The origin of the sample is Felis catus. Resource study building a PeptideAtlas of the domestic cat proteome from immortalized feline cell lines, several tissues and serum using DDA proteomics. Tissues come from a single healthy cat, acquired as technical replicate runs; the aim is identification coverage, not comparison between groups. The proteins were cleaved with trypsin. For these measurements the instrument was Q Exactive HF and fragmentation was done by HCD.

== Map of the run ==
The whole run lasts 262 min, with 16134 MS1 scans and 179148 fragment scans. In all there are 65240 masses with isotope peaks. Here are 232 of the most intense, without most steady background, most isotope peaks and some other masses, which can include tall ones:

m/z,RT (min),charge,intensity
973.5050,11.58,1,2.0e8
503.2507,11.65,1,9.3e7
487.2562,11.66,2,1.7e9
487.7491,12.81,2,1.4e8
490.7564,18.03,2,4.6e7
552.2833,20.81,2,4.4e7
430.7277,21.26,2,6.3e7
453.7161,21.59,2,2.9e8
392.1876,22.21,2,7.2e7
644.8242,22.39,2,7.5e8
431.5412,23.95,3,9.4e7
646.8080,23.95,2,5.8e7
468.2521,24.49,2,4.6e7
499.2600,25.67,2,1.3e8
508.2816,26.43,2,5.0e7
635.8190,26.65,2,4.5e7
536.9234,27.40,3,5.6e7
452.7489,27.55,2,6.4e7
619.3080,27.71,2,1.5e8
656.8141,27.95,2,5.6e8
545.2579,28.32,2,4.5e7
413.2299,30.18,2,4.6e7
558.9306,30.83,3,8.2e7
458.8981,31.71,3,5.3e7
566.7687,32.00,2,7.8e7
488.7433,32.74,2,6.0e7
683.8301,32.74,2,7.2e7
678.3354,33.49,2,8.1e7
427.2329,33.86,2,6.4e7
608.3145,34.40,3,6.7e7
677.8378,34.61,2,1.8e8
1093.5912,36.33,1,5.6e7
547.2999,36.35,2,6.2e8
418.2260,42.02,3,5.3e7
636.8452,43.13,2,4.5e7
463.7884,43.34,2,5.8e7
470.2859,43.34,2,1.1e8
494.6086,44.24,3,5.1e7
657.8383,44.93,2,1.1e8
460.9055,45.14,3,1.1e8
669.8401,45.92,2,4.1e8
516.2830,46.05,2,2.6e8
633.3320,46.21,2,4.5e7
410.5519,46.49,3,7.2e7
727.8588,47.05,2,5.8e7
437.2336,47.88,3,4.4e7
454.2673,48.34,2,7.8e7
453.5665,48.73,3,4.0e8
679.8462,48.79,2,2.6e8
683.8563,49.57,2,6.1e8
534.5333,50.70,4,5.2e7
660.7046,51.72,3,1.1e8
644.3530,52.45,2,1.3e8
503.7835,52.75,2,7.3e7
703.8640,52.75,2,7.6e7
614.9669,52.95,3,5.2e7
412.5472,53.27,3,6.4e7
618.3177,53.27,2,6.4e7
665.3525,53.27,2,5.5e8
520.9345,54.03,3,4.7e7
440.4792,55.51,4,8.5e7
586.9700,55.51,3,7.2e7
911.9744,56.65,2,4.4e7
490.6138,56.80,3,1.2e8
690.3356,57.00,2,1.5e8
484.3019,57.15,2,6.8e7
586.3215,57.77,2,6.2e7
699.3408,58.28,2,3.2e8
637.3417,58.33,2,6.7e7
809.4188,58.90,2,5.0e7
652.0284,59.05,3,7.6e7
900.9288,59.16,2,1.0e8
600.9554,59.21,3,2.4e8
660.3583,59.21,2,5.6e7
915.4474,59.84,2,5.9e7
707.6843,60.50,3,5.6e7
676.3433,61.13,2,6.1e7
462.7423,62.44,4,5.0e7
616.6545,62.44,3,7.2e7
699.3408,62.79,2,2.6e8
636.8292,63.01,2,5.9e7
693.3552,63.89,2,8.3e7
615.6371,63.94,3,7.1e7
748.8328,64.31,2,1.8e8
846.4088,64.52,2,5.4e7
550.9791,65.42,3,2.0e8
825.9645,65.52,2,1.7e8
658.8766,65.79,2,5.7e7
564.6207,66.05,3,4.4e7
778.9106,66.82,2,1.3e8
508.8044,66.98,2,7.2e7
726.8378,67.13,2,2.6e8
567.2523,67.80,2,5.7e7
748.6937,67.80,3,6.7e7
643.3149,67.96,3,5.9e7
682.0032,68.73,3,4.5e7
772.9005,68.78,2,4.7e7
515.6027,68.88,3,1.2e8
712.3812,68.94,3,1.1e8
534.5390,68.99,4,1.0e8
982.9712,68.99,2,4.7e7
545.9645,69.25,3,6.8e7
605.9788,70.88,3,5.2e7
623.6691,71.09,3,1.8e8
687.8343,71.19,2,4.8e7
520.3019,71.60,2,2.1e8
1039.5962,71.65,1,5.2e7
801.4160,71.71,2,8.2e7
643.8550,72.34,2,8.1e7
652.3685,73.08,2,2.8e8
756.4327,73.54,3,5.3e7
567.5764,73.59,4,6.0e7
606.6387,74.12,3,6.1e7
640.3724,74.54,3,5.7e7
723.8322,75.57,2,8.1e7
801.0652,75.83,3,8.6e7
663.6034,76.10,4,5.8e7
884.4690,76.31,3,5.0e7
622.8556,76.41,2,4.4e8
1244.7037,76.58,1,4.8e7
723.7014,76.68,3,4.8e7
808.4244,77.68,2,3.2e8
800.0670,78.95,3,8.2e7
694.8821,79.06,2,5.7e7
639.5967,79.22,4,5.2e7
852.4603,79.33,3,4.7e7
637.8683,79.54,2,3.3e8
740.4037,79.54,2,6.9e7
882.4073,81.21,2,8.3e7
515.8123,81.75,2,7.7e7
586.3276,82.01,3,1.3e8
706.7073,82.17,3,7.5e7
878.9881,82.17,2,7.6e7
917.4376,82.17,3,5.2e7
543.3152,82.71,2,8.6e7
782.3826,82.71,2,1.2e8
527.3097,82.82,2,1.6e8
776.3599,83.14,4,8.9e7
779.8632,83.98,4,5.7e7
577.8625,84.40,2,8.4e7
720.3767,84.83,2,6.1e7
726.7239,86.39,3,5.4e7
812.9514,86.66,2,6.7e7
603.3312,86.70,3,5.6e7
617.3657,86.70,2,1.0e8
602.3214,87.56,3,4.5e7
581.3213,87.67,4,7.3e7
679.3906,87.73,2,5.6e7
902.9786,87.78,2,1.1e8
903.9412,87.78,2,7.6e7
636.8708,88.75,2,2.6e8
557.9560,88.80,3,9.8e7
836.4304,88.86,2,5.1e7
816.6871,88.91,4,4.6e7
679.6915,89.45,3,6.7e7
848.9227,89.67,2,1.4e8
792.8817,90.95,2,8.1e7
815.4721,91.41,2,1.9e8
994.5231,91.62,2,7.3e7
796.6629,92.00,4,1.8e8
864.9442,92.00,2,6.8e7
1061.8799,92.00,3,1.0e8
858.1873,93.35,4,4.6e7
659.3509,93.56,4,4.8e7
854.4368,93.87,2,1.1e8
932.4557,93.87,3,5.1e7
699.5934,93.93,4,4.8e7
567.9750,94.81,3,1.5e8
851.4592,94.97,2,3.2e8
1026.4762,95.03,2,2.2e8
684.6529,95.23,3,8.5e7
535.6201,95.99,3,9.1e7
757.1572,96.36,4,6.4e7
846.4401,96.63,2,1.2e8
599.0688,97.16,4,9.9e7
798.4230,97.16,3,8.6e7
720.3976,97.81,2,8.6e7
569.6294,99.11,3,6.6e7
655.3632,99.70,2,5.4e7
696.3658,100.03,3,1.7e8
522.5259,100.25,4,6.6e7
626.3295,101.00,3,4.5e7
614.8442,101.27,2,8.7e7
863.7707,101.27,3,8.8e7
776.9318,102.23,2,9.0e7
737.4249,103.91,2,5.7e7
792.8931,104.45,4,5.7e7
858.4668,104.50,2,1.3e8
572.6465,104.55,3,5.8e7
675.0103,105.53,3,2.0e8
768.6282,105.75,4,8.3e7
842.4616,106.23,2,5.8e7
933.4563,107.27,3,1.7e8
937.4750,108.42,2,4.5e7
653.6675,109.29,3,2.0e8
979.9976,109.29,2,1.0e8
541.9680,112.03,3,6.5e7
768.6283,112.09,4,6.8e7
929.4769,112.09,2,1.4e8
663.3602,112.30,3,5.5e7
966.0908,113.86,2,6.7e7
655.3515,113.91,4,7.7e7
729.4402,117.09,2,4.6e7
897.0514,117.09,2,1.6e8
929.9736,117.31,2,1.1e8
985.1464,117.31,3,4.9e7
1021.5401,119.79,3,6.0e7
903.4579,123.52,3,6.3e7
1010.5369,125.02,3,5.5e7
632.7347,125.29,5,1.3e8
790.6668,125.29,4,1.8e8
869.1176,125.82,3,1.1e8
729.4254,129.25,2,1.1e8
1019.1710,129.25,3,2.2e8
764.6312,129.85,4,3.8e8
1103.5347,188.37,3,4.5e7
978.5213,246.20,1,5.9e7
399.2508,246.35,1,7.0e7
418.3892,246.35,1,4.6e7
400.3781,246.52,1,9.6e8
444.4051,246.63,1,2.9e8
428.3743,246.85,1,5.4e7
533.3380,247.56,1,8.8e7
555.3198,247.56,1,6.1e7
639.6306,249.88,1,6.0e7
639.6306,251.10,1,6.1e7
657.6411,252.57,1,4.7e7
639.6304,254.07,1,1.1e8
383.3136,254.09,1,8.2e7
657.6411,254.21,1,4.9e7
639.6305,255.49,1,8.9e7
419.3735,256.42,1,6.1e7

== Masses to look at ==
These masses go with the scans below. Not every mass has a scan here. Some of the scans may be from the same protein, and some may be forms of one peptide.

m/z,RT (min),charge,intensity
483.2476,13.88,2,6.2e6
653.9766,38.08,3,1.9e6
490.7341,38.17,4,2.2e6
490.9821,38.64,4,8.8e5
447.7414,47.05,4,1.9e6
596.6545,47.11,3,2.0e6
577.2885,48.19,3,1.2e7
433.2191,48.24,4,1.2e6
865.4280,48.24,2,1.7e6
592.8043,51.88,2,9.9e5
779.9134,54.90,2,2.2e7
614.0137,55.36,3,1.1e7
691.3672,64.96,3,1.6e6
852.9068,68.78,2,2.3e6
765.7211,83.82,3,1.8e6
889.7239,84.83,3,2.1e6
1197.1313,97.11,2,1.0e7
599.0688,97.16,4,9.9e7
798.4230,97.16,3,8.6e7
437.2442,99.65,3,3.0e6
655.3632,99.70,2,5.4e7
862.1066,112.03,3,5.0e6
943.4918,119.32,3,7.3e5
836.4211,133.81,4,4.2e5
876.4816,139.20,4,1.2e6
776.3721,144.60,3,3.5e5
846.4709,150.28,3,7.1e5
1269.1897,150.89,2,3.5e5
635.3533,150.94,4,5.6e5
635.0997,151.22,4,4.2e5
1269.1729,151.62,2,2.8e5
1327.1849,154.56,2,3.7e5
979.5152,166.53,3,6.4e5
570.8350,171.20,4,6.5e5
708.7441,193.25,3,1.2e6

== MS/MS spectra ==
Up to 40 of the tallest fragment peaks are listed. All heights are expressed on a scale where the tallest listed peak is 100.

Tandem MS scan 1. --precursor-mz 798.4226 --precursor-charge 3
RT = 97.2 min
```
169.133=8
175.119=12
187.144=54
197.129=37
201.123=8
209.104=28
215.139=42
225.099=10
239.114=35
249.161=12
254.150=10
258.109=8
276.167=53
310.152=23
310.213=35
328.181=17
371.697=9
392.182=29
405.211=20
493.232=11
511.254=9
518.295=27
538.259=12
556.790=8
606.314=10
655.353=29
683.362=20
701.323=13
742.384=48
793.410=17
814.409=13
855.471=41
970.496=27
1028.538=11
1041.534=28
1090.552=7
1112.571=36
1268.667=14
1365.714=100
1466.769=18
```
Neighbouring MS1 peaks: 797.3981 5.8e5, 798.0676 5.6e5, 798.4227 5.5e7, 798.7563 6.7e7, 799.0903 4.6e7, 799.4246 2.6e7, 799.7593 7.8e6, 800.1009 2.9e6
First choice: LTLYDIAHTPGVAADLSHIETR
How sure: high, 99%
Other possibilities: none
From: Malate dehydrogenase, mitochondrial (MDH2, K0J107)
Peaks accounted for: 1365.714 is y13; 187.144 is a2; 276.167 is y2; 742.384 is y6; 215.139 is b2; 855.471 is y7; 197.129 is b2-H2O; 1112.571 is y10; 310.213 is b3-H2O; 239.114 is internal HT; 655.353 is y5; 392.182 is internal LYD; 209.104 is internal AH; 1041.534 is y9; 970.496 is y8; 518.295 is y4; 310.152 is internal AHT; 405.211 is y3; 683.362 is y13++; 1466.769 is y14; 328.181 is y5++; 793.410 is y15-H2O++; 1268.667 is y12; 175.119 is y1; 493.232 is internal TLYD; 1028.538 is b9; 225.099 is internal SH; 254.150 is internal PGV; 606.314 is b5; 371.697 is y6++; 511.254 is internal PGVAAD; 556.790 is y10++; 201.123 is internal LS; 258.109 is internal AAD

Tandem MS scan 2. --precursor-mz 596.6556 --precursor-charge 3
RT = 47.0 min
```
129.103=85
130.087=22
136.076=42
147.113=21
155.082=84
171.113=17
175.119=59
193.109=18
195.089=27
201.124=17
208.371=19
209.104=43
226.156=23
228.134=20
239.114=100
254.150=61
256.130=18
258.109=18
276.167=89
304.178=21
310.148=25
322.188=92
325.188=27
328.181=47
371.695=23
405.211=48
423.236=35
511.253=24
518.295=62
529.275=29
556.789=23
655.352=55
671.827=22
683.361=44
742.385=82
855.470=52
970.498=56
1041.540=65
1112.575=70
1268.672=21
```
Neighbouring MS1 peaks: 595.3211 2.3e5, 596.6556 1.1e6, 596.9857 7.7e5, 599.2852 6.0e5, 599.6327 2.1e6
Against scan 1, this peptide measures about 605.30 Da lighter. Shared peaks include that scan's y6++, y7, y8, y9, y10, y10++, y12 and y13++. Moved by the same mass: scan 1's b9 to 423.236 (b4 here).
First choice: IAHTPGVAADLSHIETR
How sure: high, 99%
Other possibilities: none
From: Malate dehydrogenase, mitochondrial (MDH2, K0J107)
Peaks accounted for: 239.114 is internal HT; 322.188 is b3; 276.167 is y2; 155.082 is internal PG; 742.385 is y6; 1112.575 is y10; 1041.540 is y9; 518.295 is y4; 254.150 is internal PGV; 175.119 is y1; 970.498 is y8; 655.352 is y5; 855.470 is y7; 405.211 is y3; 328.181 is y5++; 683.361 is y13++; 209.104 is internal AH; 423.236 is b4; 325.188 is internal PGVA; 511.253 is internal PGVAAD; 556.789 is y10++; 371.695 is y6++; 1268.672 is y12; 304.178 is b3-H2O; 228.134 is internal GVA; 258.109 is internal AAD; 256.130 is internal TPG; 201.124 is internal LS; 171.113 is internal VA

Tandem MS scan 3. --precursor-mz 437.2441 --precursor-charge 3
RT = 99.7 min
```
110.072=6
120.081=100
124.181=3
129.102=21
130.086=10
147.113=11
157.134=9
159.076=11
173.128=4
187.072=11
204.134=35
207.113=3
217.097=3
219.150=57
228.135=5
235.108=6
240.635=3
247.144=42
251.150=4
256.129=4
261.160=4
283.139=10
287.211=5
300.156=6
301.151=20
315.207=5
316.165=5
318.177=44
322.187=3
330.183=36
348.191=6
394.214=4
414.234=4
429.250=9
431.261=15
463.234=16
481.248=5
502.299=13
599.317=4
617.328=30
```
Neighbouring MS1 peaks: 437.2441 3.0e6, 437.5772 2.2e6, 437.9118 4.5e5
First choice: FVFSLVDAINGK
How sure: high, 99%
Other possibilities: none
From: Malate dehydrogenase, mitochondrial (MDH2, K0J107)
Peaks accounted for: 120.081 is F immonium; 219.150 is a2; 318.177 is y3; 247.144 is b2; 330.183 is internal FSL-H2O; 204.134 is y2; 617.328 is y6; 129.102 is y1-H2O; 301.151 is y3-NH3; 463.234 is b4-H2O; 431.261 is y4; 502.299 is y5; 147.113 is y1; 159.076 is internal DA-CO; 187.072 is internal DA; 130.086 is y1-NH3; 235.108 is internal FS; 348.191 is internal FSL; 300.156 is internal DAI; 481.248 is b4; 228.135 is internal IN; 394.214 is b3; 599.317 is y6-H2O; 414.234 is y4-NH3; 207.113 is internal FS-CO; 217.097 is internal FS-H2O

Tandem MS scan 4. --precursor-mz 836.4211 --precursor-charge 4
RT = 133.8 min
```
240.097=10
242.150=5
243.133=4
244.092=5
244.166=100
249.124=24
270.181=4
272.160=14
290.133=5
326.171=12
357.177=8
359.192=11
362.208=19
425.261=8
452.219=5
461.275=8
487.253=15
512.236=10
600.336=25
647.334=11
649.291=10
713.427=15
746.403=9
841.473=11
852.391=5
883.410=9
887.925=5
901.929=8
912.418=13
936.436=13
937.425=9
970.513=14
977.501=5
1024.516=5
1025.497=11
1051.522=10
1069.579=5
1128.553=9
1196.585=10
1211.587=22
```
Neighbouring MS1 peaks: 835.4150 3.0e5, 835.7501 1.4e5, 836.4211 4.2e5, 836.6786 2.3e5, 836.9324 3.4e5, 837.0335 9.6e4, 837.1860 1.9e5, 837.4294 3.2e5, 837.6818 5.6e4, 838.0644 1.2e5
First choice: GLTPEVADHIGDYVQQHGGVSLVEQLLQDPK
How sure: fairly high, 90%
Other possibilities: none
From: Histidine--tRNA ligase, cytoplasmic (HARS1, A0ABI8AAL7)
Peaks accounted for: 244.166 is y2; 600.336 is y5; 713.427 is y6; 487.253 is y4; 970.513 is y8; 272.160 is b3; 326.171 is internal PEV; 359.192 is y3; 841.473 is y7; 649.291 is internal PEVADH; 512.236 is internal PEVAD; 1128.553 is b22-H2O++; 357.177 is internal VEQ; 1069.579 is y9; 1024.516 is y28+++; 244.092 is internal QD; 242.150 is internal QL

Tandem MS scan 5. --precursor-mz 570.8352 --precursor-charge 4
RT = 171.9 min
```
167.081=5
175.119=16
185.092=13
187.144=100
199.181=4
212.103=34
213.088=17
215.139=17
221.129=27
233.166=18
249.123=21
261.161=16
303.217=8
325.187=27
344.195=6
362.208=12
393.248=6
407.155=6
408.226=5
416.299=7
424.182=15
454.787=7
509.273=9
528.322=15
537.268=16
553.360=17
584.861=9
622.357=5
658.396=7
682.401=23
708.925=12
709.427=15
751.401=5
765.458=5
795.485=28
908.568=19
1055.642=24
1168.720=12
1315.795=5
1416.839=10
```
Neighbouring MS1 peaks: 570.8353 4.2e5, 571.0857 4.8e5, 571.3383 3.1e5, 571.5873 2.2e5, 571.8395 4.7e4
First choice: TLPDPNLITFLFLLEHLKR
How sure: high, 99%
Other possibilities: none
From: Active breakpoint cluster region-related protein (ABR, A0ABI8ANQ3)
Peaks accounted for: 187.144 is a2; 212.103 is internal PN; 795.485 is y6; 221.129 is internal TF-CO; 325.187 is internal PNL; 1055.642 is y8; 682.401 is y5; 249.123 is internal TF; 908.568 is y7; 233.166 is internal FL-CO; 213.088 is internal PD; 215.139 is b2; 553.360 is y4; 261.161 is internal FL; 175.119 is y1; 537.268 is internal PDPNL; 424.182 is internal PDPN; 709.427 is y11++ 13C; 528.322 is y8++; 185.092 is internal PD-CO; 1168.720 is y9; 362.208 is internal ITF; 708.925 is y11++; 1416.839 is y11; 584.861 is y9++; 509.273 is internal TFLF; 303.217 is y2; 454.787 is y7++; 658.396 is y10++; 416.299 is y3; 344.195 is internal ITF-H2O; 1315.795 is y10; 765.458 is y12++; 751.401 is b7; 408.226 is internal FLF

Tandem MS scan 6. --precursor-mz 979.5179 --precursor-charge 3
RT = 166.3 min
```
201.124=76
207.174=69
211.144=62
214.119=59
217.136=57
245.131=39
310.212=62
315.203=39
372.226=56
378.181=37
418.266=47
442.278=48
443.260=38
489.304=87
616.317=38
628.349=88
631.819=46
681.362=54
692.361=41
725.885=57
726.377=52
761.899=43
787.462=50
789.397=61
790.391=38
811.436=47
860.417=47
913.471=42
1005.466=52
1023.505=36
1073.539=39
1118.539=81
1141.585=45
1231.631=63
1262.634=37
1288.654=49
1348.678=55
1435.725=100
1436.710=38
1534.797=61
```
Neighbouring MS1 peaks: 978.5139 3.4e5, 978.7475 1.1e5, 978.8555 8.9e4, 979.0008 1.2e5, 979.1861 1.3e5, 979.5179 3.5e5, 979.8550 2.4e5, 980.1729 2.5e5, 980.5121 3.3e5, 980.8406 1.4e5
First choice: TVFDANNKDILLMLSDMDINAIAGTLK
How sure: fairly high, 90%
Other possibilities: none
From: Active breakpoint cluster region-related protein (ABR, A0ABI8ANQ3)
Peaks accounted for: 489.304 is y5; 1118.539 is b10; 201.124 is b2; 1231.631 is b11; 1348.678 is y13; 1005.466 is b9; 787.462 is y8; 1288.654 is b24++; 418.266 is y4; 616.317 is b11++

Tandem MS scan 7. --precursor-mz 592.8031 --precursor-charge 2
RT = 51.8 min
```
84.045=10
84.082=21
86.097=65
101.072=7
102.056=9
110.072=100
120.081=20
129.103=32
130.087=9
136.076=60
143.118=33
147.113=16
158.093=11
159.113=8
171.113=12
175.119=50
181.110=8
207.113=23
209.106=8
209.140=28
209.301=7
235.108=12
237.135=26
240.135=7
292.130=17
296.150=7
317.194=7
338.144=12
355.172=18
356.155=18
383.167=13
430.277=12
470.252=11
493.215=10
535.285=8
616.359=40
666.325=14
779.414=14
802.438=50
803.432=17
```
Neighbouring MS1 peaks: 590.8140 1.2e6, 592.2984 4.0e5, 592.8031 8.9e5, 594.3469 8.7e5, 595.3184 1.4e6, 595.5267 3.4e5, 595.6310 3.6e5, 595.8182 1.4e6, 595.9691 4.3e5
First choice: SSAHWWLAAR
How sure: high, 99%
Other possibilities: none
From: SH3 domain-containing protein (NCKIPSD, A0ABI8A9V0)
Peaks accounted for: 110.072 is H immonium; 86.097 is L/I immonium; 175.119 is y1; 802.438 is y6; 616.359 is y5; 355.172 is a4; 383.167 is b4; 430.277 is y4; 158.093 is y1-NH3; 470.252 is y7++; 181.110 is internal AH-CO; 209.106 is internal AH; 317.194 is y3
Probably mixed in: AYGILMATTSR, charge 2, m/z 592.31; its peaks: 235.108 is b2; 292.130 is b3; 535.285 is y5; 666.325 is y6; 779.414 is y7

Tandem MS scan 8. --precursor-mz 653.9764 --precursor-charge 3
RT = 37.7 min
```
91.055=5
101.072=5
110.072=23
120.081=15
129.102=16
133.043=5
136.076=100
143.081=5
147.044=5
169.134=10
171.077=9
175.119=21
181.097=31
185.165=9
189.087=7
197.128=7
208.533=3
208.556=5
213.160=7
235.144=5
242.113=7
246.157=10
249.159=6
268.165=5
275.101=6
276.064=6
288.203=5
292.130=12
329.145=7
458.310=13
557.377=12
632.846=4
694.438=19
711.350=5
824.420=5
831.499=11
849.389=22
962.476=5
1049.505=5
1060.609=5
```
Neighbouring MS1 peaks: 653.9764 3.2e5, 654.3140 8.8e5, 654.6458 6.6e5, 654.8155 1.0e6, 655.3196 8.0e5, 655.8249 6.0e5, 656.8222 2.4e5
First choice: YQC[+57.0215]DEGFTQHHVAVIR
How sure: high, 99%
Other possibilities: none
From: Neurocan (NCAN, A0ABI8A9A3)
Peaks accounted for: 136.076 is Y immonium; 110.072 is H immonium; 175.119 is y1; 694.438 is y6; 120.081 is F immonium; 458.310 is y4; 557.377 is y5; 292.130 is b2; 831.499 is y7; 185.165 is internal VI-CO; 213.160 is internal VI; 276.064 is internal C[+57.0215]D; 275.101 is b2-NH3; 101.072 is Q immonium; 133.043 is C(cam) immonium; 288.203 is y2; 1060.609 is y9; 632.846 is y11++

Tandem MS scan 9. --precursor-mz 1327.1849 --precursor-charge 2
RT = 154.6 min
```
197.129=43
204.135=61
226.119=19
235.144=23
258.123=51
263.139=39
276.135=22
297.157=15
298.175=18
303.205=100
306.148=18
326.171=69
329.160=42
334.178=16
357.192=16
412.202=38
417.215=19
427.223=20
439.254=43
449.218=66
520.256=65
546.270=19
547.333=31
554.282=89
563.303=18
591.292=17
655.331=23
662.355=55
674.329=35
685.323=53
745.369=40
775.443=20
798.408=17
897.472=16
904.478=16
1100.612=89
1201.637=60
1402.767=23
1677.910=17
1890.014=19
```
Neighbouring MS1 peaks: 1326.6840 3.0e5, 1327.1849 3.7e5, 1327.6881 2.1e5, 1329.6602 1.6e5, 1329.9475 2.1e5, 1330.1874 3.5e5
First choice: YVWAATAGGVFQSITPVEIDMIVGK at M+1
How sure: fairly high, 85%
Other possibilities: none
From: Profilin (PFN2, A0ABI7Y551)
Peaks accounted for: 303.205 is y3; 554.282 is internal PVEID; 1100.612 is y10; 326.171 is internal PVE; 449.218 is b3; 520.256 is b4; 204.135 is y2; 1201.637 is y11; 662.355 is y6; 685.323 is internal PVEIDM; 258.123 is internal WA; 197.129 is internal PV; 439.254 is internal PVEI; 329.160 is internal WAA; 745.369 is b7-H2O; 263.139 is b2; 674.329 is b6-H2O; 547.333 is y5; 235.144 is a2; 276.135 is internal FQ; 775.443 is y7; 1890.014 is y18; 298.175 is internal TPV; 591.292 is b5; 904.478 is y8; 357.192 is internal VWA

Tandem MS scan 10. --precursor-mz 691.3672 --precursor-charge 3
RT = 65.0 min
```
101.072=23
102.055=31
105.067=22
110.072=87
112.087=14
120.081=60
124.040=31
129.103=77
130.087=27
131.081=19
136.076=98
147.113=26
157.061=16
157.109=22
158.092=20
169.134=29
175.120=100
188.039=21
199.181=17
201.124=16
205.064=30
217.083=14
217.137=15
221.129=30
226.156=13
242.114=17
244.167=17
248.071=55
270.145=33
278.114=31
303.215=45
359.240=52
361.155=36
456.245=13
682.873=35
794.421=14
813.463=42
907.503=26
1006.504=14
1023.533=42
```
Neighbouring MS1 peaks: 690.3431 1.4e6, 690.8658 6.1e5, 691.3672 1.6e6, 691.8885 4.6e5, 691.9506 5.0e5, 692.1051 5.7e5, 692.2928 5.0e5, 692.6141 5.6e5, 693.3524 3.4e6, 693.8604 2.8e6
First choice: GM[+15.9949]LEPVQRPDVVLVGAGYR
How sure: low, 60%
Other possibilities: none
From: Heparan sulfate proteoglycan 2 (HSPG2, A0ABI8AJX6), if the peptide is right
Peaks accounted for: 175.120 is y1; 136.076 is Y immonium; 813.463 is y15++; 102.055 is E immonium; 205.064 is b2; 101.072 is Q immonium; 157.109 is y1-H2O; 158.092 is y1-NH3; 112.087 is R-NH3 immonium; 1006.504 is b9-H2O

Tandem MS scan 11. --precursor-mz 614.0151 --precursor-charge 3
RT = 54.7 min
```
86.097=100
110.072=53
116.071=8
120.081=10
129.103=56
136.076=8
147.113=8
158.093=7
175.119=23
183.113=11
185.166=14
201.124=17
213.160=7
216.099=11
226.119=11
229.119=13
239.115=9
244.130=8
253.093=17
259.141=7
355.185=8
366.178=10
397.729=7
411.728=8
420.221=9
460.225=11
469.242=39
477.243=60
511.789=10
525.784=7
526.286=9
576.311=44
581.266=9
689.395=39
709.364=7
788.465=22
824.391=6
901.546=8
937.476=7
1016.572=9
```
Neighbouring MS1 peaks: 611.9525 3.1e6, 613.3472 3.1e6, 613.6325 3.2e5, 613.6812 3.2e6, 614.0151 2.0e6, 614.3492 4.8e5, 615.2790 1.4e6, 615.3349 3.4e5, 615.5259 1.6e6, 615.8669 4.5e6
First choice: MDKAKIHDIVLVGGSTR
How sure: high, 99%
Other possibilities: none
From: a variant or close relative of Heat shock protein family A (Hsp70) member 1B (LOC105260573, A0ABI7Y0D6)
Peaks accounted for: 86.097 is L/I immonium; 477.243 is y5; 110.072 is H immonium; 576.311 is y6; 689.395 is y7; 175.119 is y1; 788.465 is y8; 253.093 is internal HD; 201.124 is internal DI-CO; 185.166 is internal IV-CO; 229.119 is internal DI; 366.178 is internal IHD; 1016.572 is y10; 420.221 is y4; 901.546 is y9; 244.130 is internal DK; 259.141 is y2-NH3; 158.093 is y1-NH3; 213.160 is internal IV

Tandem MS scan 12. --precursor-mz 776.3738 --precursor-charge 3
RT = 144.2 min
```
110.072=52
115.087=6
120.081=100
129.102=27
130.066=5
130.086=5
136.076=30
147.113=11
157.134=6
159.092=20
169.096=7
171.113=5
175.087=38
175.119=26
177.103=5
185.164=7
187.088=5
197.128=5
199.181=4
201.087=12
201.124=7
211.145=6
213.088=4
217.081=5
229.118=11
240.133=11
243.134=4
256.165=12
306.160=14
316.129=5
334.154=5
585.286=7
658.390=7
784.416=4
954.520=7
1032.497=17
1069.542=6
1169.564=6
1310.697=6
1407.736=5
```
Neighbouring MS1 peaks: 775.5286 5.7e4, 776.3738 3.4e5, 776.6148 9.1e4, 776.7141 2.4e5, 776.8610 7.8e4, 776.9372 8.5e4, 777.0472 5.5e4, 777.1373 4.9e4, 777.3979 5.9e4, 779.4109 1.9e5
First choice: AALADDFDTPAAVDAVMDLIHR
How sure: fairly high, 90%
Other possibilities: none
From: cysteine--tRNA ligase (CARS2, A0ABI7WHH2)
Peaks accounted for: 120.081 is F immonium; 110.072 is H immonium; 175.119 is y1; 256.165 is b3; 229.118 is internal DL; 240.133 is internal PAA; 201.124 is internal DL-CO; 954.520 is y8; 169.096 is internal PA; 1069.542 is y9; 115.087 is a2; 1310.697 is y12; 171.113 is internal AV; 217.081 is internal DT; 1407.736 is y13; 784.416 is y6

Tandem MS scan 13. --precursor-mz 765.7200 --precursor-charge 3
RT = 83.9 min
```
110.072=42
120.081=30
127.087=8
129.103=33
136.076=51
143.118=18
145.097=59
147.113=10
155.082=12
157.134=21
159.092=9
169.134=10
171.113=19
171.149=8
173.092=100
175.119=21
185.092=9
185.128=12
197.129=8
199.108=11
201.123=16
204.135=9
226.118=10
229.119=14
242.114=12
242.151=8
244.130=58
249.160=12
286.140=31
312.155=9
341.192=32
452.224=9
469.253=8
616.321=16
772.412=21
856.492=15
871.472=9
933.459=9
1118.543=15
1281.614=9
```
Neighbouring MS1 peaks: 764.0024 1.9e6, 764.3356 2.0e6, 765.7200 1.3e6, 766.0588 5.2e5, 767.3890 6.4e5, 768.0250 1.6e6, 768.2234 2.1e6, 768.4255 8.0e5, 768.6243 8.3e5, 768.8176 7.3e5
First choice: TAAIGIDLGTTYSC[+57.0215]VGVFQHGK
How sure: high, 99%
Other possibilities: none
From: Heat shock protein family A (Hsp70) member 1B (LOC105260573, A0ABI7Y0D6)
Peaks accounted for: 173.092 is b2; 145.097 is a2; 244.130 is b3; 136.076 is Y immonium; 110.072 is H immonium; 129.103 is y1-H2O; 341.192 is y3; 286.140 is internal GID; 120.081 is F immonium; 772.412 is y7; 157.134 is internal AI-CO; 171.113 is internal IG; 143.118 is internal IG-CO; 616.321 is y5; 201.123 is internal ID-CO; 1118.543 is y10; 229.119 is internal ID; 155.082 is b2-H2O; 185.128 is internal AI; 147.113 is y1; 226.118 is b3-H2O; 204.135 is y2; 452.224 is y4-NH3; 1281.614 is y11; 871.472 is y8; 242.151 is internal AIG; 469.253 is y4

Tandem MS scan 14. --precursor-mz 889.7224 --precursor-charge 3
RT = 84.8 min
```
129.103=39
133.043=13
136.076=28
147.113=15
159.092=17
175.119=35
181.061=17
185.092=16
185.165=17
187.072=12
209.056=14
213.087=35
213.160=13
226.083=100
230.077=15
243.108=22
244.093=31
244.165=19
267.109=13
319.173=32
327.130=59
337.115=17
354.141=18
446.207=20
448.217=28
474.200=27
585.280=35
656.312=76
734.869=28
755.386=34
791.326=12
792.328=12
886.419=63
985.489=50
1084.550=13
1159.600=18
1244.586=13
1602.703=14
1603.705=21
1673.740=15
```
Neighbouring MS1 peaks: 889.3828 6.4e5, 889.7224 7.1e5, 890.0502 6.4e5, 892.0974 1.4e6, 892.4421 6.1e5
First choice: MNQPDNFFAGGEDC[+57.0215]VVMVAHESGR
How sure: high, 99%
Other possibilities: none
From: Neurocan (NCAN, A0ABI8A9A3)
Peaks accounted for: 226.083 is internal GGE-H2O; 656.312 is y6; 886.419 is y8; 327.130 is internal PDN; 985.489 is y9; 585.280 is y5; 175.119 is y1; 755.386 is y7; 319.173 is y3; 244.093 is internal GGE; 448.217 is y4; 474.200 is internal PDNF; 1603.705 is y15 13C; 354.141 is internal HES; 1673.740 is y16; 1602.703 is y15; 1244.586 is y11; 1084.550 is y10; 133.043 is C(cam) immonium

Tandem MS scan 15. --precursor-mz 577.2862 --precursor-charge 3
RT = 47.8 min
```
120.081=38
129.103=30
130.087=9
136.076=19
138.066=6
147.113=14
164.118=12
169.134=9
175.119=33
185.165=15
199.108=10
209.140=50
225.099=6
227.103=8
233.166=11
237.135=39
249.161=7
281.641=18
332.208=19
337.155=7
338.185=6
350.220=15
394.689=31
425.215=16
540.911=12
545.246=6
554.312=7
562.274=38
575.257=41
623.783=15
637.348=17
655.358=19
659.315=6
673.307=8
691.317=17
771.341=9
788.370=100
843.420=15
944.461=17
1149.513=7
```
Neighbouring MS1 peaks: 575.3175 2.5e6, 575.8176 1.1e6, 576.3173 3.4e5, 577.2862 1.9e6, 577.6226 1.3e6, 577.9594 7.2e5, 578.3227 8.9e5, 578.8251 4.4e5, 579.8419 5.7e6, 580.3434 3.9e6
First choice: HVIFGTMGVPEHSYR
How sure: high, 99%
Other possibilities: none
From: Thy-1 membrane glycoprotein (THY1, A0ABI7YUA5)
Peaks accounted for: 788.370 is y6; 209.140 is a2; 237.135 is b2; 562.274 is y4; 120.081 is F immonium; 175.119 is y1; 394.689 is y6++; 655.358 is b6; 332.208 is b3-H2O; 136.076 is Y immonium; 281.641 is y4++; 637.348 is b6-H2O; 691.317 is y5; 944.461 is y8; 425.215 is y3; 350.220 is b3; 843.420 is b8; 199.108 is internal PE-CO; 771.341 is y6-NH3; 673.307 is y5-H2O; 227.103 is internal PE; 554.312 is b5; 337.155 is y5-H2O++; 338.185 is y2; 225.099 is internal HS; 545.246 is y4-NH3

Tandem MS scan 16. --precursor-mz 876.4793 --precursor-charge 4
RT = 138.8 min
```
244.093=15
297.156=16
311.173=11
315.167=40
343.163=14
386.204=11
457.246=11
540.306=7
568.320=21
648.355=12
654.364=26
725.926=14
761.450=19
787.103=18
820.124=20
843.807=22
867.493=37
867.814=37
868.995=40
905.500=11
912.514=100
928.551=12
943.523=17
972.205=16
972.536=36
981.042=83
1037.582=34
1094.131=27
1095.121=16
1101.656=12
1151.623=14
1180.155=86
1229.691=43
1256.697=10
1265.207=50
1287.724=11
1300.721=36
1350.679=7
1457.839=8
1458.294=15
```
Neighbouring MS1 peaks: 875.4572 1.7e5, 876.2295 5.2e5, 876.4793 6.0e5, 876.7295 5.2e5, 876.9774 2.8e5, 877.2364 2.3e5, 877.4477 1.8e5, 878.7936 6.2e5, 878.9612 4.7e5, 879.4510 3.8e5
First choice: LNSSSVSNLAAVGDLLHSSQASLTAALGLRPAPAGR at M+1
How sure: low, 50%
Other possibilities: LNSSSVSN[+0.9840]LAAVGDLLHSSQASLTAALGLRPAPAGR [low, 40%]
The 1 Da shift has two readings: isotope or deamidation.
From: Synaptic Ras GTPase activating protein 1 (SYNGAP1, A0ABI8AE44)
Peaks accounted for (first sequence): 912.514 is y19++; 1180.155 is y24++; 981.042 is y20++; 1265.207 is y26++; 1229.691 is y25++; 868.995 is y18++; 315.167 is b3; 867.493 is y27+++; 972.536 is y20-NH3++; 1300.721 is y27++; 1037.582 is y21++; 1094.131 is y22++; 654.364 is y20+++; 843.807 is y26+++; 568.320 is y6; 820.124 is y25+++; 761.450 is y16++; 787.103 is y24+++; 972.205 is y30+++; 297.156 is b3-H2O; 343.163 is internal AVGD; 725.926 is y15++; 386.204 is internal SNLA; 1256.697 is y26-NH3++

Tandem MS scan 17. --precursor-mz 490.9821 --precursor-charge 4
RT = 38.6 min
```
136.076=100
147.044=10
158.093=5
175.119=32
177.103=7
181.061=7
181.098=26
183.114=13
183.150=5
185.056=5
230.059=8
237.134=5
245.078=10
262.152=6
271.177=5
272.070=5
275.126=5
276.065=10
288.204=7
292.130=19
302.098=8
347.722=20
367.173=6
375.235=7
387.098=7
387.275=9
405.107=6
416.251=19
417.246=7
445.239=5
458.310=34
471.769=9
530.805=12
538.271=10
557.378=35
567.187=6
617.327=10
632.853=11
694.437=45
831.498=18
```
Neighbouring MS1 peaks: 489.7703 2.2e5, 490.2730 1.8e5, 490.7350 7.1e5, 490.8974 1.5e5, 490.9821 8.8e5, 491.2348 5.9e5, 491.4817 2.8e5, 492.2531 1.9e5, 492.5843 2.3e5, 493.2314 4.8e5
First choice: YQC[+57.0215]DEGFTQHHVAVIR at M+1
How sure: high, 98%
Other possibilities: none
From: Neurocan (NCAN, A0ABI8A9A3)
Peaks accounted for: 136.076 is Y immonium; 694.437 is y6; 557.378 is y5; 458.310 is y4; 175.119 is y1; 347.722 is y6++; 416.251 is y7++; 292.130 is b2; 831.498 is y7; 530.805 is y9++; 632.853 is y11++; 276.065 is internal C[+57.0215]D; 245.078 is internal DE; 387.275 is y3; 471.769 is y8-NH3++; 302.098 is internal DEG; 288.204 is y2; 387.098 is internal C[+57.0215]DE-H2O; 405.107 is internal C[+57.0215]DE; 367.173 is internal TQH; 567.187 is b4; 271.177 is y2-NH3; 237.134 is internal HV; 275.126 is internal HH; 158.093 is y1-NH3

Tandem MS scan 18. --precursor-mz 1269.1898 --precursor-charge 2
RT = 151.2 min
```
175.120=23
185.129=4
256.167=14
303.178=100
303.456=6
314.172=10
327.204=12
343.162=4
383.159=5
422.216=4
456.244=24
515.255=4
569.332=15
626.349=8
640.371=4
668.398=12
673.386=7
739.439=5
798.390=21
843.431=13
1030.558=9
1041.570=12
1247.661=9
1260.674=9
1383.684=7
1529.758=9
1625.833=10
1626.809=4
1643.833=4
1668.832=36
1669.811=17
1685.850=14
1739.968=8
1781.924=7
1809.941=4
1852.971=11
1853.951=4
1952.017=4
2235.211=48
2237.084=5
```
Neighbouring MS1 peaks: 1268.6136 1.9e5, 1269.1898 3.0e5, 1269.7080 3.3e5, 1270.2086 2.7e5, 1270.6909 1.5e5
First choice: AALAELVALPC[+57.0215]LFTLRPWPDAGR
How sure: high, 99%
Other possibilities: none
From: Neurocan (NCAN, A0ABI8A9A3)
Peaks accounted for: 303.178 is y3; 2235.211 is b20; 1668.832 is y14-NH3; 456.244 is b5; 175.120 is y1; 798.390 is y7; 569.332 is b6; 256.167 is b3; 1685.850 is y14; 843.431 is y14++; 668.398 is b7; 1041.570 is y18++; 327.204 is b4; 1852.971 is y16-NH3; 314.172 is internal LAE; 1260.674 is prec-NH3++; 1739.968 is b16; 1781.924 is y15-NH3; 739.439 is b8; 515.255 is y5; 185.129 is internal AL; 1952.017 is y17-NH3

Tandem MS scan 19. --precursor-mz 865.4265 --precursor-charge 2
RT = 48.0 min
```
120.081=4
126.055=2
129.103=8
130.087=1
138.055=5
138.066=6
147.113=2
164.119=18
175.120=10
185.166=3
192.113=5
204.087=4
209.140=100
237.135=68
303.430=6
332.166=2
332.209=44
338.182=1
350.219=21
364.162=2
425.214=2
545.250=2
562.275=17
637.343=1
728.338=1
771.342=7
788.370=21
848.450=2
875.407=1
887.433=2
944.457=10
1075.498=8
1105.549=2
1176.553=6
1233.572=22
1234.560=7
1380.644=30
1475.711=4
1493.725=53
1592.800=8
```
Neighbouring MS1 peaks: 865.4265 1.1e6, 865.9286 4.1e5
Same neutral mass as scan 15, in a different charge state and at about the same time. Shared peaks include scan 15's b2, b3, y1, y2, y3, y4, y6 and y8.
First choice: HVIFGTMGVPEHSYR
How sure: high, 99%
Other possibilities: none
From: Thy-1 membrane glycoprotein (THY1, A0ABI7YUA5)
Peaks accounted for: 209.140 is a2; 237.135 is b2; 1493.725 is y13; 332.209 is b3-H2O; 1380.644 is y12; 1233.572 is y11; 350.219 is b3; 788.370 is y6; 562.275 is y4; 944.457 is y8; 175.120 is y1; 1075.498 is y9; 1592.800 is y14; 771.342 is y6-NH3; 1176.553 is y10; 1475.711 is y13-H2O; 120.081 is F immonium; 425.214 is y3; 545.250 is y4-NH3; 887.433 is y7; 364.162 is internal PEH; 338.182 is y2; 637.343 is b6-H2O

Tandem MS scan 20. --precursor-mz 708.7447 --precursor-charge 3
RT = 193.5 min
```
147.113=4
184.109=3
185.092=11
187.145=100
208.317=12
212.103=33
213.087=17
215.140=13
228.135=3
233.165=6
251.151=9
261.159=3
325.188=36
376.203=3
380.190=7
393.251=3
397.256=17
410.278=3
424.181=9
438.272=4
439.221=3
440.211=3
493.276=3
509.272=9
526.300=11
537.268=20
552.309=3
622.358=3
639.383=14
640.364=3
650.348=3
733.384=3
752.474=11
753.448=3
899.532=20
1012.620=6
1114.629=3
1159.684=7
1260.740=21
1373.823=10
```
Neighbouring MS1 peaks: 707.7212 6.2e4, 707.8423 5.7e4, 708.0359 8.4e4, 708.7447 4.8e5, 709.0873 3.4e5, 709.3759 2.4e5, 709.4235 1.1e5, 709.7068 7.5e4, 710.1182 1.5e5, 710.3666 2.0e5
Compared with scan 5, the neutral mass is about 156.10 Da lighter. Shared peaks include scan 5's b2. Shifted by that mass: that scan's y2 to 147.113 (y1 here), y4 to 397.256 (y3 here), y5 to 526.300 (y4 here), y6 to 639.383 (y5 here), y7 to 752.474 (y6 here).
First choice: TLPDPNLITFLFLLEHLK
How sure: high, 99%
Other possibilities: none
From: Active breakpoint cluster region-related protein (ABR, A0ABI8ANQ3)
Peaks accounted for: 187.145 is a2; 325.188 is internal PNL; 212.103 is internal PN; 1260.740 is y10; 899.532 is y7; 537.268 is internal PDPNL; 397.256 is y3; 213.087 is internal PD; 639.383 is y5; 215.140 is b2; 752.474 is y6; 526.300 is y4; 185.092 is internal PD-CO; 1373.823 is y11; 424.181 is internal PDPN; 509.272 is y4-NH3; 251.151 is internal HL; 1159.684 is y9; 1012.620 is y8; 233.165 is internal FL-CO; 438.272 is internal PNLI; 147.113 is y1; 733.384 is b7-H2O; 184.109 is internal PN-CO; 650.348 is internal PDPNLI; 622.358 is y5-NH3; 261.159 is internal FL; 493.276 is internal LLEH; 228.135 is internal NL

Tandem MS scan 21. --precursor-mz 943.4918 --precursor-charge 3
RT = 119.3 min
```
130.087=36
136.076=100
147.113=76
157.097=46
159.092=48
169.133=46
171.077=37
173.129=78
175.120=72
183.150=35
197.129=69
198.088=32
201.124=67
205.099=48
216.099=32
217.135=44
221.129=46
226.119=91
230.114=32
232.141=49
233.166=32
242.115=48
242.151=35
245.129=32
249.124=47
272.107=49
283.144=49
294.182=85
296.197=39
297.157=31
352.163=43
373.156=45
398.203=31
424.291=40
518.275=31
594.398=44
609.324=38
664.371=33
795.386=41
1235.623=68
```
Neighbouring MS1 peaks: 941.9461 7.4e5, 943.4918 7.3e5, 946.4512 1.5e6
First choice: SLQSVGLKPVVPQGSYFFVADISDFK
How sure: low, 60%
Other possibilities: none
From: Aminotransferase class I/classII large domain-containing protein (KYAT1, A0ABI8AII4), if the peptide is right
Peaks accounted for: 136.076 is Y immonium; 294.182 is y2; 173.129 is a2; 147.113 is y1; 201.124 is b2; 795.386 is y7; 424.291 is internal KPVV; 296.197 is internal PVV; 609.324 is y5; 130.087 is y1-NH3; 398.203 is y7++

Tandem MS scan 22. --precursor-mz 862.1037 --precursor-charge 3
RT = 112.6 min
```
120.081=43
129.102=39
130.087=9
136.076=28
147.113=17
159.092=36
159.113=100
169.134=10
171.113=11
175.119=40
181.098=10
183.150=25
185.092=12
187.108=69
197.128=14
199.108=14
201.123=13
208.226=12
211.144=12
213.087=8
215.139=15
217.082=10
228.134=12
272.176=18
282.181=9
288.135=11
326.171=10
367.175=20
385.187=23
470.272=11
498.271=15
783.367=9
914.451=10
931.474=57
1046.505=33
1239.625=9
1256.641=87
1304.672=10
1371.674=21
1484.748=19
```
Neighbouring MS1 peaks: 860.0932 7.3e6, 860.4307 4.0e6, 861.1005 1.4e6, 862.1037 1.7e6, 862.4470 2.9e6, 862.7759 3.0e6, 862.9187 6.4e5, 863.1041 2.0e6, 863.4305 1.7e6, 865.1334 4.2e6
First choice: SVLTDSPTWIIDPIDGTTNFVHR
How sure: fairly high, 90%
Other possibilities: none
From: Inositol-1-monophosphatase (IMPA1, A0ABI7W7E2)
Peaks accounted for: 159.113 is a2; 1256.641 is y11; 187.108 is b2; 931.474 is y8; 120.081 is F immonium; 175.119 is y1; 159.092 is W immonium; 1046.505 is y9; 183.150 is internal PI-CO; 385.187 is internal PTW; 1371.674 is y12; 367.175 is internal PTW-H2O; 1484.748 is y13; 215.139 is internal LT; 498.271 is internal PTWI; 197.128 is internal LT-H2O; 199.108 is internal PT; 211.144 is internal PI; 185.092 is internal SP; 288.135 is internal TW; 171.113 is internal PT-CO; 326.171 is internal IDP; 217.082 is internal TD; 181.098 is internal PT-H2O; 914.451 is y8-NH3; 1239.625 is y11-NH3; 282.181 is b3-H2O; 213.087 is internal DP

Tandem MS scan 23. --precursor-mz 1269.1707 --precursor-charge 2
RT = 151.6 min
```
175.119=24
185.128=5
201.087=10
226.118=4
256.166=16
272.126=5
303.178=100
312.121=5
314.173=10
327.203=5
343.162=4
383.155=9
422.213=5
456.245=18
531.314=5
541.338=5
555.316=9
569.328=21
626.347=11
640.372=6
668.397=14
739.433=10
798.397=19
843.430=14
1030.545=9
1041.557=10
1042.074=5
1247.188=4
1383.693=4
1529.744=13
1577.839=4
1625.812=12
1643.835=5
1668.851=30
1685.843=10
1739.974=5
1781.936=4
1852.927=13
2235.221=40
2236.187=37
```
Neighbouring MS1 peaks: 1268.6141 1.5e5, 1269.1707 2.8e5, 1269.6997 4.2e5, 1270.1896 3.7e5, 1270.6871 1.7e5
Same precursor as scan 18 and at about the same time. Recurring here: scan 18's b16, b20, y1, y3, y7, y14, y14++ and y18++.
First choice: AALAELVALPC[+57.0215]LFTLRPWPDAGR
How sure: fairly high, 90%
Other possibilities: none
From: Neurocan (NCAN, A0ABI8A9A3)
Peaks accounted for: 303.178 is y3; 2235.221 is b20; 1668.851 is y14-NH3; 175.119 is y1; 569.328 is b6; 798.397 is y7; 456.245 is b5; 256.166 is b3; 843.430 is y14++; 668.397 is b7; 1852.927 is y16-NH3; 1041.557 is y18++; 739.433 is b8; 1685.843 is y14; 201.087 is internal AE; 314.173 is internal LAE; 1739.974 is b16; 185.128 is internal AL; 327.203 is b4; 1781.936 is y15-NH3

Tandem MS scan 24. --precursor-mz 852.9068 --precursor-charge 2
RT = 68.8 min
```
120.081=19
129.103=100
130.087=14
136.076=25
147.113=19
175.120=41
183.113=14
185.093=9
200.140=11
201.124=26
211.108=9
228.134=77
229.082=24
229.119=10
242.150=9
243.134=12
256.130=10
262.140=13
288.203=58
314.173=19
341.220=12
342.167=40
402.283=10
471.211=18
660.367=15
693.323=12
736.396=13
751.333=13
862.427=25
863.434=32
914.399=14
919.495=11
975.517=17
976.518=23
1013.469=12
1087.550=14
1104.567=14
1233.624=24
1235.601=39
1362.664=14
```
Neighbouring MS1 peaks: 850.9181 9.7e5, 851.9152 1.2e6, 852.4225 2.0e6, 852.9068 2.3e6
First choice: KMEFGVVYSC[+57.0215]LEDK
How sure: fairly high, 90%
Other possibilities: none
From: Inositol-1-monophosphatase (IMPA1, A0ABI7W7E2)
Peaks accounted for: 129.103 is y1-H2O; 136.076 is Y immonium; 147.113 is y1; 120.081 is F immonium; 914.399 is y7; 130.087 is y1-NH3; 751.333 is y6; 262.140 is y2; 1013.469 is y8

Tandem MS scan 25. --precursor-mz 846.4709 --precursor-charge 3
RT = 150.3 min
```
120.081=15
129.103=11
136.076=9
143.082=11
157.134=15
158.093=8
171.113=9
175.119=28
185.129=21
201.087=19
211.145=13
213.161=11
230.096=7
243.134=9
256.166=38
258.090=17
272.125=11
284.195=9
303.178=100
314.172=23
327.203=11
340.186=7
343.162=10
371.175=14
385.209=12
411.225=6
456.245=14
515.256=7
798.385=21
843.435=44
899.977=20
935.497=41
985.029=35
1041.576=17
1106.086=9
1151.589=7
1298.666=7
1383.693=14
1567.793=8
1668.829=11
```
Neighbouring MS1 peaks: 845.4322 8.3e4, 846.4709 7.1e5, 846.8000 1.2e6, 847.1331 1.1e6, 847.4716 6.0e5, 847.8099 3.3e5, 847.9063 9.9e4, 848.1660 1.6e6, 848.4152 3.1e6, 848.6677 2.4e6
The same neutral mass as scan 18, in a different charge state. The peaks in common include scan 18's b4, b5, y1, y3, y5, y7, y14++ and y18++.
First choice: AALAELVALPC[+57.0215]LFTLRPWPDAGR
How sure: high, 99%
Other possibilities: none
From: Neurocan (NCAN, A0ABI8A9A3)
Peaks accounted for: 303.178 is y3; 843.435 is y14++; 935.497 is y16++; 256.166 is b3; 985.029 is y17++; 175.119 is y1; 314.172 is internal LAE; 798.385 is y7; 185.129 is internal AL; 899.977 is y15++; 201.087 is internal AE; 1041.576 is y18++; 258.090 is internal PC[+57.0215]; 120.081 is F immonium; 157.134 is internal AL-CO; 456.245 is b5; 371.175 is internal LPC[+57.0215]; 211.145 is internal LP; 385.209 is internal ALAE; 143.082 is b2; 327.203 is b4; 1668.829 is y14-NH3; 213.161 is internal LV; 171.113 is internal VA; 1106.086 is y19++; 284.195 is internal LVA; 243.134 is internal EL; 158.093 is y1-NH3; 230.096 is internal PC[+57.0215]-CO; 1298.666 is y11-NH3; 1151.589 is y10-NH3; 515.256 is y5

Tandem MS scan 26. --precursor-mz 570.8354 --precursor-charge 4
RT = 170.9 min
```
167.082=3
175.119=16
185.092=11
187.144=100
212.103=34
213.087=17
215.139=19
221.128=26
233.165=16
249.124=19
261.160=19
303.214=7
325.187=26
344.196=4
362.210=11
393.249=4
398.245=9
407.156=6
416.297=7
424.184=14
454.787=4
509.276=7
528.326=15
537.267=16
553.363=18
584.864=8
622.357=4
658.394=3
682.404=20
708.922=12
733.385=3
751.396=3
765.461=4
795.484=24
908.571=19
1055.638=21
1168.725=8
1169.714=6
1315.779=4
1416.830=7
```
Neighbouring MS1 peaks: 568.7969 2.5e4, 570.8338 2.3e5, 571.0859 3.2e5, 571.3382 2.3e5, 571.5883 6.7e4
The same precursor as scan 5. Shared peaks include that scan's y8++, y9, y9++, y10, y10++, y11, y11++ and y12++.
First choice: TLPDPNLITFLFLLEHLKR
How sure: high, 99%
Other possibilities: none
From: Active breakpoint cluster region-related protein (ABR, A0ABI8ANQ3)
Peaks accounted for: 187.144 is a2; 212.103 is internal PN; 325.187 is internal PNL; 221.128 is internal TF-CO; 795.484 is y6; 1055.638 is y8; 682.404 is y5; 215.139 is b2; 261.160 is internal FL; 249.124 is internal TF; 908.571 is y7; 553.363 is y4; 213.087 is internal PD; 175.119 is y1; 233.165 is internal FL-CO; 537.267 is internal PDPNL; 528.326 is y8++; 424.184 is internal PDPN; 708.922 is y11++; 362.210 is internal ITF; 185.092 is internal PD-CO; 398.245 is y6++; 584.864 is y9++; 1168.725 is y9; 1416.830 is y11; 303.214 is y2; 509.276 is internal TFLF; 416.297 is y3; 1315.779 is y10; 344.196 is internal ITF-H2O; 765.461 is y12++; 454.787 is y7++; 751.396 is b7; 658.394 is y10++; 733.385 is b7-H2O

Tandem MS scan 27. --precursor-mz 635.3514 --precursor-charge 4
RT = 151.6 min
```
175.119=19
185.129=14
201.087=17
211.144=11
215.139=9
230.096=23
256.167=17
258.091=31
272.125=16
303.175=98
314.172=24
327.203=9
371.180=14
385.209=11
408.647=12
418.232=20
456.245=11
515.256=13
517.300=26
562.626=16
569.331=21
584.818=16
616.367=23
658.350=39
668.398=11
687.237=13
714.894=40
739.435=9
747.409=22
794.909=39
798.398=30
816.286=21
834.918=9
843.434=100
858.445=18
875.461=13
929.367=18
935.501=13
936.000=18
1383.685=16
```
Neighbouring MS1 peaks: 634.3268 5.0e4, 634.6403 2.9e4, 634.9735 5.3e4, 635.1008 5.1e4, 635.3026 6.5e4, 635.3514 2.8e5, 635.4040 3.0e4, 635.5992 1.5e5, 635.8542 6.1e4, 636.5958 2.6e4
First choice: AALAELVALPC[+57.0215]LFTLRPWPDAGR at M+1
How sure: high, 99%
Other possibilities: none
From: Neurocan (NCAN, A0ABI8A9A3)
Peaks accounted for: 843.434 is y14++; 303.175 is y3; 714.894 is y12++; 794.909 is y13++; 658.350 is y11++; 258.091 is internal PC[+57.0215]; 798.398 is y7; 314.172 is internal LAE; 230.096 is internal PC[+57.0215]-CO; 569.331 is b6; 175.119 is y1; 936.000 is y16++ 13C; 256.167 is b3; 201.087 is internal AE; 562.626 is y14+++; 584.818 is y10++; 185.129 is internal AL; 935.501 is y16++; 515.256 is y5; 385.209 is internal ALAE; 668.398 is b7; 456.245 is b5; 211.144 is internal LP; 739.435 is b8; 327.203 is b4; 215.139 is internal TL; 834.918 is y14-NH3++

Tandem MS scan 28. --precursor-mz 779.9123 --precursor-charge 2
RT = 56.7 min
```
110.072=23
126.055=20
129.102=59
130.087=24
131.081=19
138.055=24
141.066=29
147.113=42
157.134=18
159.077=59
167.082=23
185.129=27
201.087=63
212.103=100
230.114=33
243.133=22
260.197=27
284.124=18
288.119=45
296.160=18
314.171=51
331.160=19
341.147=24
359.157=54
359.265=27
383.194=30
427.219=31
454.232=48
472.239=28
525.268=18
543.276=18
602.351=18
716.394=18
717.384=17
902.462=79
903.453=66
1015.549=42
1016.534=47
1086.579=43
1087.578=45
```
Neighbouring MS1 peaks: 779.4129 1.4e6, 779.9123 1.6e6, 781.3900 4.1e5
First choice: unknown

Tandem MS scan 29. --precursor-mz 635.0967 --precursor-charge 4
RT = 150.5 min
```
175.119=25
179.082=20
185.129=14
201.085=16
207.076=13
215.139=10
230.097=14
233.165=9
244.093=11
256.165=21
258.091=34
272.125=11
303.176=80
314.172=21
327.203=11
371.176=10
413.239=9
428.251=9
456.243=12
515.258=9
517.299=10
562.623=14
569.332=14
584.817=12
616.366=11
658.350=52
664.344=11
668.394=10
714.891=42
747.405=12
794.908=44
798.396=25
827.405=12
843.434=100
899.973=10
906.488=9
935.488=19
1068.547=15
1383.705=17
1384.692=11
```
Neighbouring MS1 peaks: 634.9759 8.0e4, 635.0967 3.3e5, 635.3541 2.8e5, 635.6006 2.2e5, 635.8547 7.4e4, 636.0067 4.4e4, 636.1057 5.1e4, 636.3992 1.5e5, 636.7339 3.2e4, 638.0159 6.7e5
The same neutral mass as scan 18, at another charge. Shared peaks include that scan's b5, b6, b7, y1, y3, y5, y7 and y14++.
First choice: AALAELVALPC[+57.0215]LFTLRPWPDAGR
How sure: high, 99%
Other possibilities: none
From: Neurocan (NCAN, A0ABI8A9A3)
Peaks accounted for: 843.434 is y14++; 303.176 is y3; 658.350 is y11++; 794.908 is y13++; 714.891 is y12++; 258.091 is internal PC[+57.0215]; 798.396 is y7; 175.119 is y1; 256.165 is b3; 314.172 is internal LAE; 935.488 is y16++; 201.085 is internal AE; 230.097 is internal PC[+57.0215]-CO; 569.332 is b6; 185.129 is internal AL; 562.623 is y14+++; 456.243 is b5; 584.817 is y10++; 244.093 is internal DAG; 327.203 is b4; 668.394 is b7; 215.139 is internal TL; 899.973 is y15++; 371.176 is internal LPC[+57.0215]; 428.251 is a5; 515.258 is y5; 413.239 is internal AELV

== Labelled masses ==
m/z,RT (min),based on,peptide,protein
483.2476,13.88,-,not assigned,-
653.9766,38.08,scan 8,YQC[+57.0215]DEGFTQHHVAVIR,NCAN
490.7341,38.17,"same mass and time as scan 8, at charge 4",YQC[+57.0215]DEGFTQHHVAVIR,NCAN
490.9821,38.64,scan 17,YQC[+57.0215]DEGFTQHHVAVIR at M+1,NCAN
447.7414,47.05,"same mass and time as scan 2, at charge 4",IAHTPGVAADLSHIETR,MDH2
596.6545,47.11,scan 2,IAHTPGVAADLSHIETR,MDH2
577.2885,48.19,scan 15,HVIFGTMGVPEHSYR,THY1
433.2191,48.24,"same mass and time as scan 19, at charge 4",HVIFGTMGVPEHSYR,THY1
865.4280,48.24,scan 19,HVIFGTMGVPEHSYR,THY1
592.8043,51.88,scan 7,SSAHWWLAAR,NCKIPSD
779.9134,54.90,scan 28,not assigned,-
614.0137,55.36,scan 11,MDKAKIHDIVLVGGSTR,a variant or close relative of Heat shock protein family A (Hsp70) member 1B (A0ABI7Y0D6)
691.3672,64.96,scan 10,GM[+15.9949]LEPVQRPDVVLVGAGYR (uncertain),"HSPG2, if the peptide is right"
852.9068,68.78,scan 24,KMEFGVVYSC[+57.0215]LEDK,IMPA1
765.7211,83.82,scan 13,TAAIGIDLGTTYSC[+57.0215]VGVFQHGK,Heat shock protein family A (Hsp70) member 1B (A0ABI7Y0D6)
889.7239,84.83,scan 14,MNQPDNFFAGGEDC[+57.0215]VVMVAHESGR,NCAN
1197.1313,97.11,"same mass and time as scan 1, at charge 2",LTLYDIAHTPGVAADLSHIETR,MDH2
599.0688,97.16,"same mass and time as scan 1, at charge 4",LTLYDIAHTPGVAADLSHIETR,MDH2
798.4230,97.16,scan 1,LTLYDIAHTPGVAADLSHIETR,MDH2
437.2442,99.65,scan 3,FVFSLVDAINGK,MDH2
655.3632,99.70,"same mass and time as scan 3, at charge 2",FVFSLVDAINGK,MDH2
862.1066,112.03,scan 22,SVLTDSPTWIIDPIDGTTNFVHR,IMPA1
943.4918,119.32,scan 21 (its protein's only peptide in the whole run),SLQSVGLKPVVPQGSYFFVADISDFK (uncertain),"KYAT1, if the peptide is right (rests on one peptide)"
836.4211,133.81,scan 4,GLTPEVADHIGDYVQQHGGVSLVEQLLQDPK,HARS1
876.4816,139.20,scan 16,LNSSSVSNLAAVGDLLHSSQASLTAALGLRPAPAGR at M+1 (uncertain),SYNGAP1
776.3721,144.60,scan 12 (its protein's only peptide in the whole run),AALADDFDTPAAVDAVMDLIHR,CARS2 (rests on one peptide)
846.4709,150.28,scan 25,AALAELVALPC[+57.0215]LFTLRPWPDAGR,NCAN
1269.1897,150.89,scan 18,AALAELVALPC[+57.0215]LFTLRPWPDAGR,NCAN
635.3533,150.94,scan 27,AALAELVALPC[+57.0215]LFTLRPWPDAGR at M+1,NCAN
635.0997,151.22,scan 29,AALAELVALPC[+57.0215]LFTLRPWPDAGR,NCAN
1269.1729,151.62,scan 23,AALAELVALPC[+57.0215]LFTLRPWPDAGR,NCAN
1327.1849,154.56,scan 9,YVWAATAGGVFQSITPVEIDMIVGK at M+1,PFN2
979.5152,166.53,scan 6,TVFDANNKDILLMLSDMDINAIAGTLK,ABR
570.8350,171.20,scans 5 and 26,TLPDPNLITFLFLLEHLKR,ABR
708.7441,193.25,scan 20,TLPDPNLITFLFLLEHLK,ABR

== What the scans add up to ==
- Scans 1, 2 and 3: 3 peptides of Malate dehydrogenase, mitochondrial (MDH2, K0J107). These scans cover residues 53-74 and 258-269 of its 338 residues.
- Scans 5, 6, 20 and 26: 3 peptides of Active breakpoint cluster region-related protein (ABR, A0ABI8ANQ3). These scans cover residues 1024-1050 and 1091-1109 of its 1187 residues.
- Scans 8, 14, 17, 18, 23, 25, 27 and 29: 3 peptides of Neurocan (NCAN, A0ABI8A9A3). These scans cover residues 65-87, 1224-1247 and 1295-1310 of its 1374 residues.
- Scans 11 and 13: 2 peptides of Heat shock protein family A (Hsp70) member 1B (LOC105260573, A0ABI7Y0D6) or of its close relatives.
- Scans 22 and 24: 2 peptides of Inositol-1-monophosphatase (IMPA1, A0ABI7W7E2). These scans cover residues 119-141 and 156-169 of its 317 residues.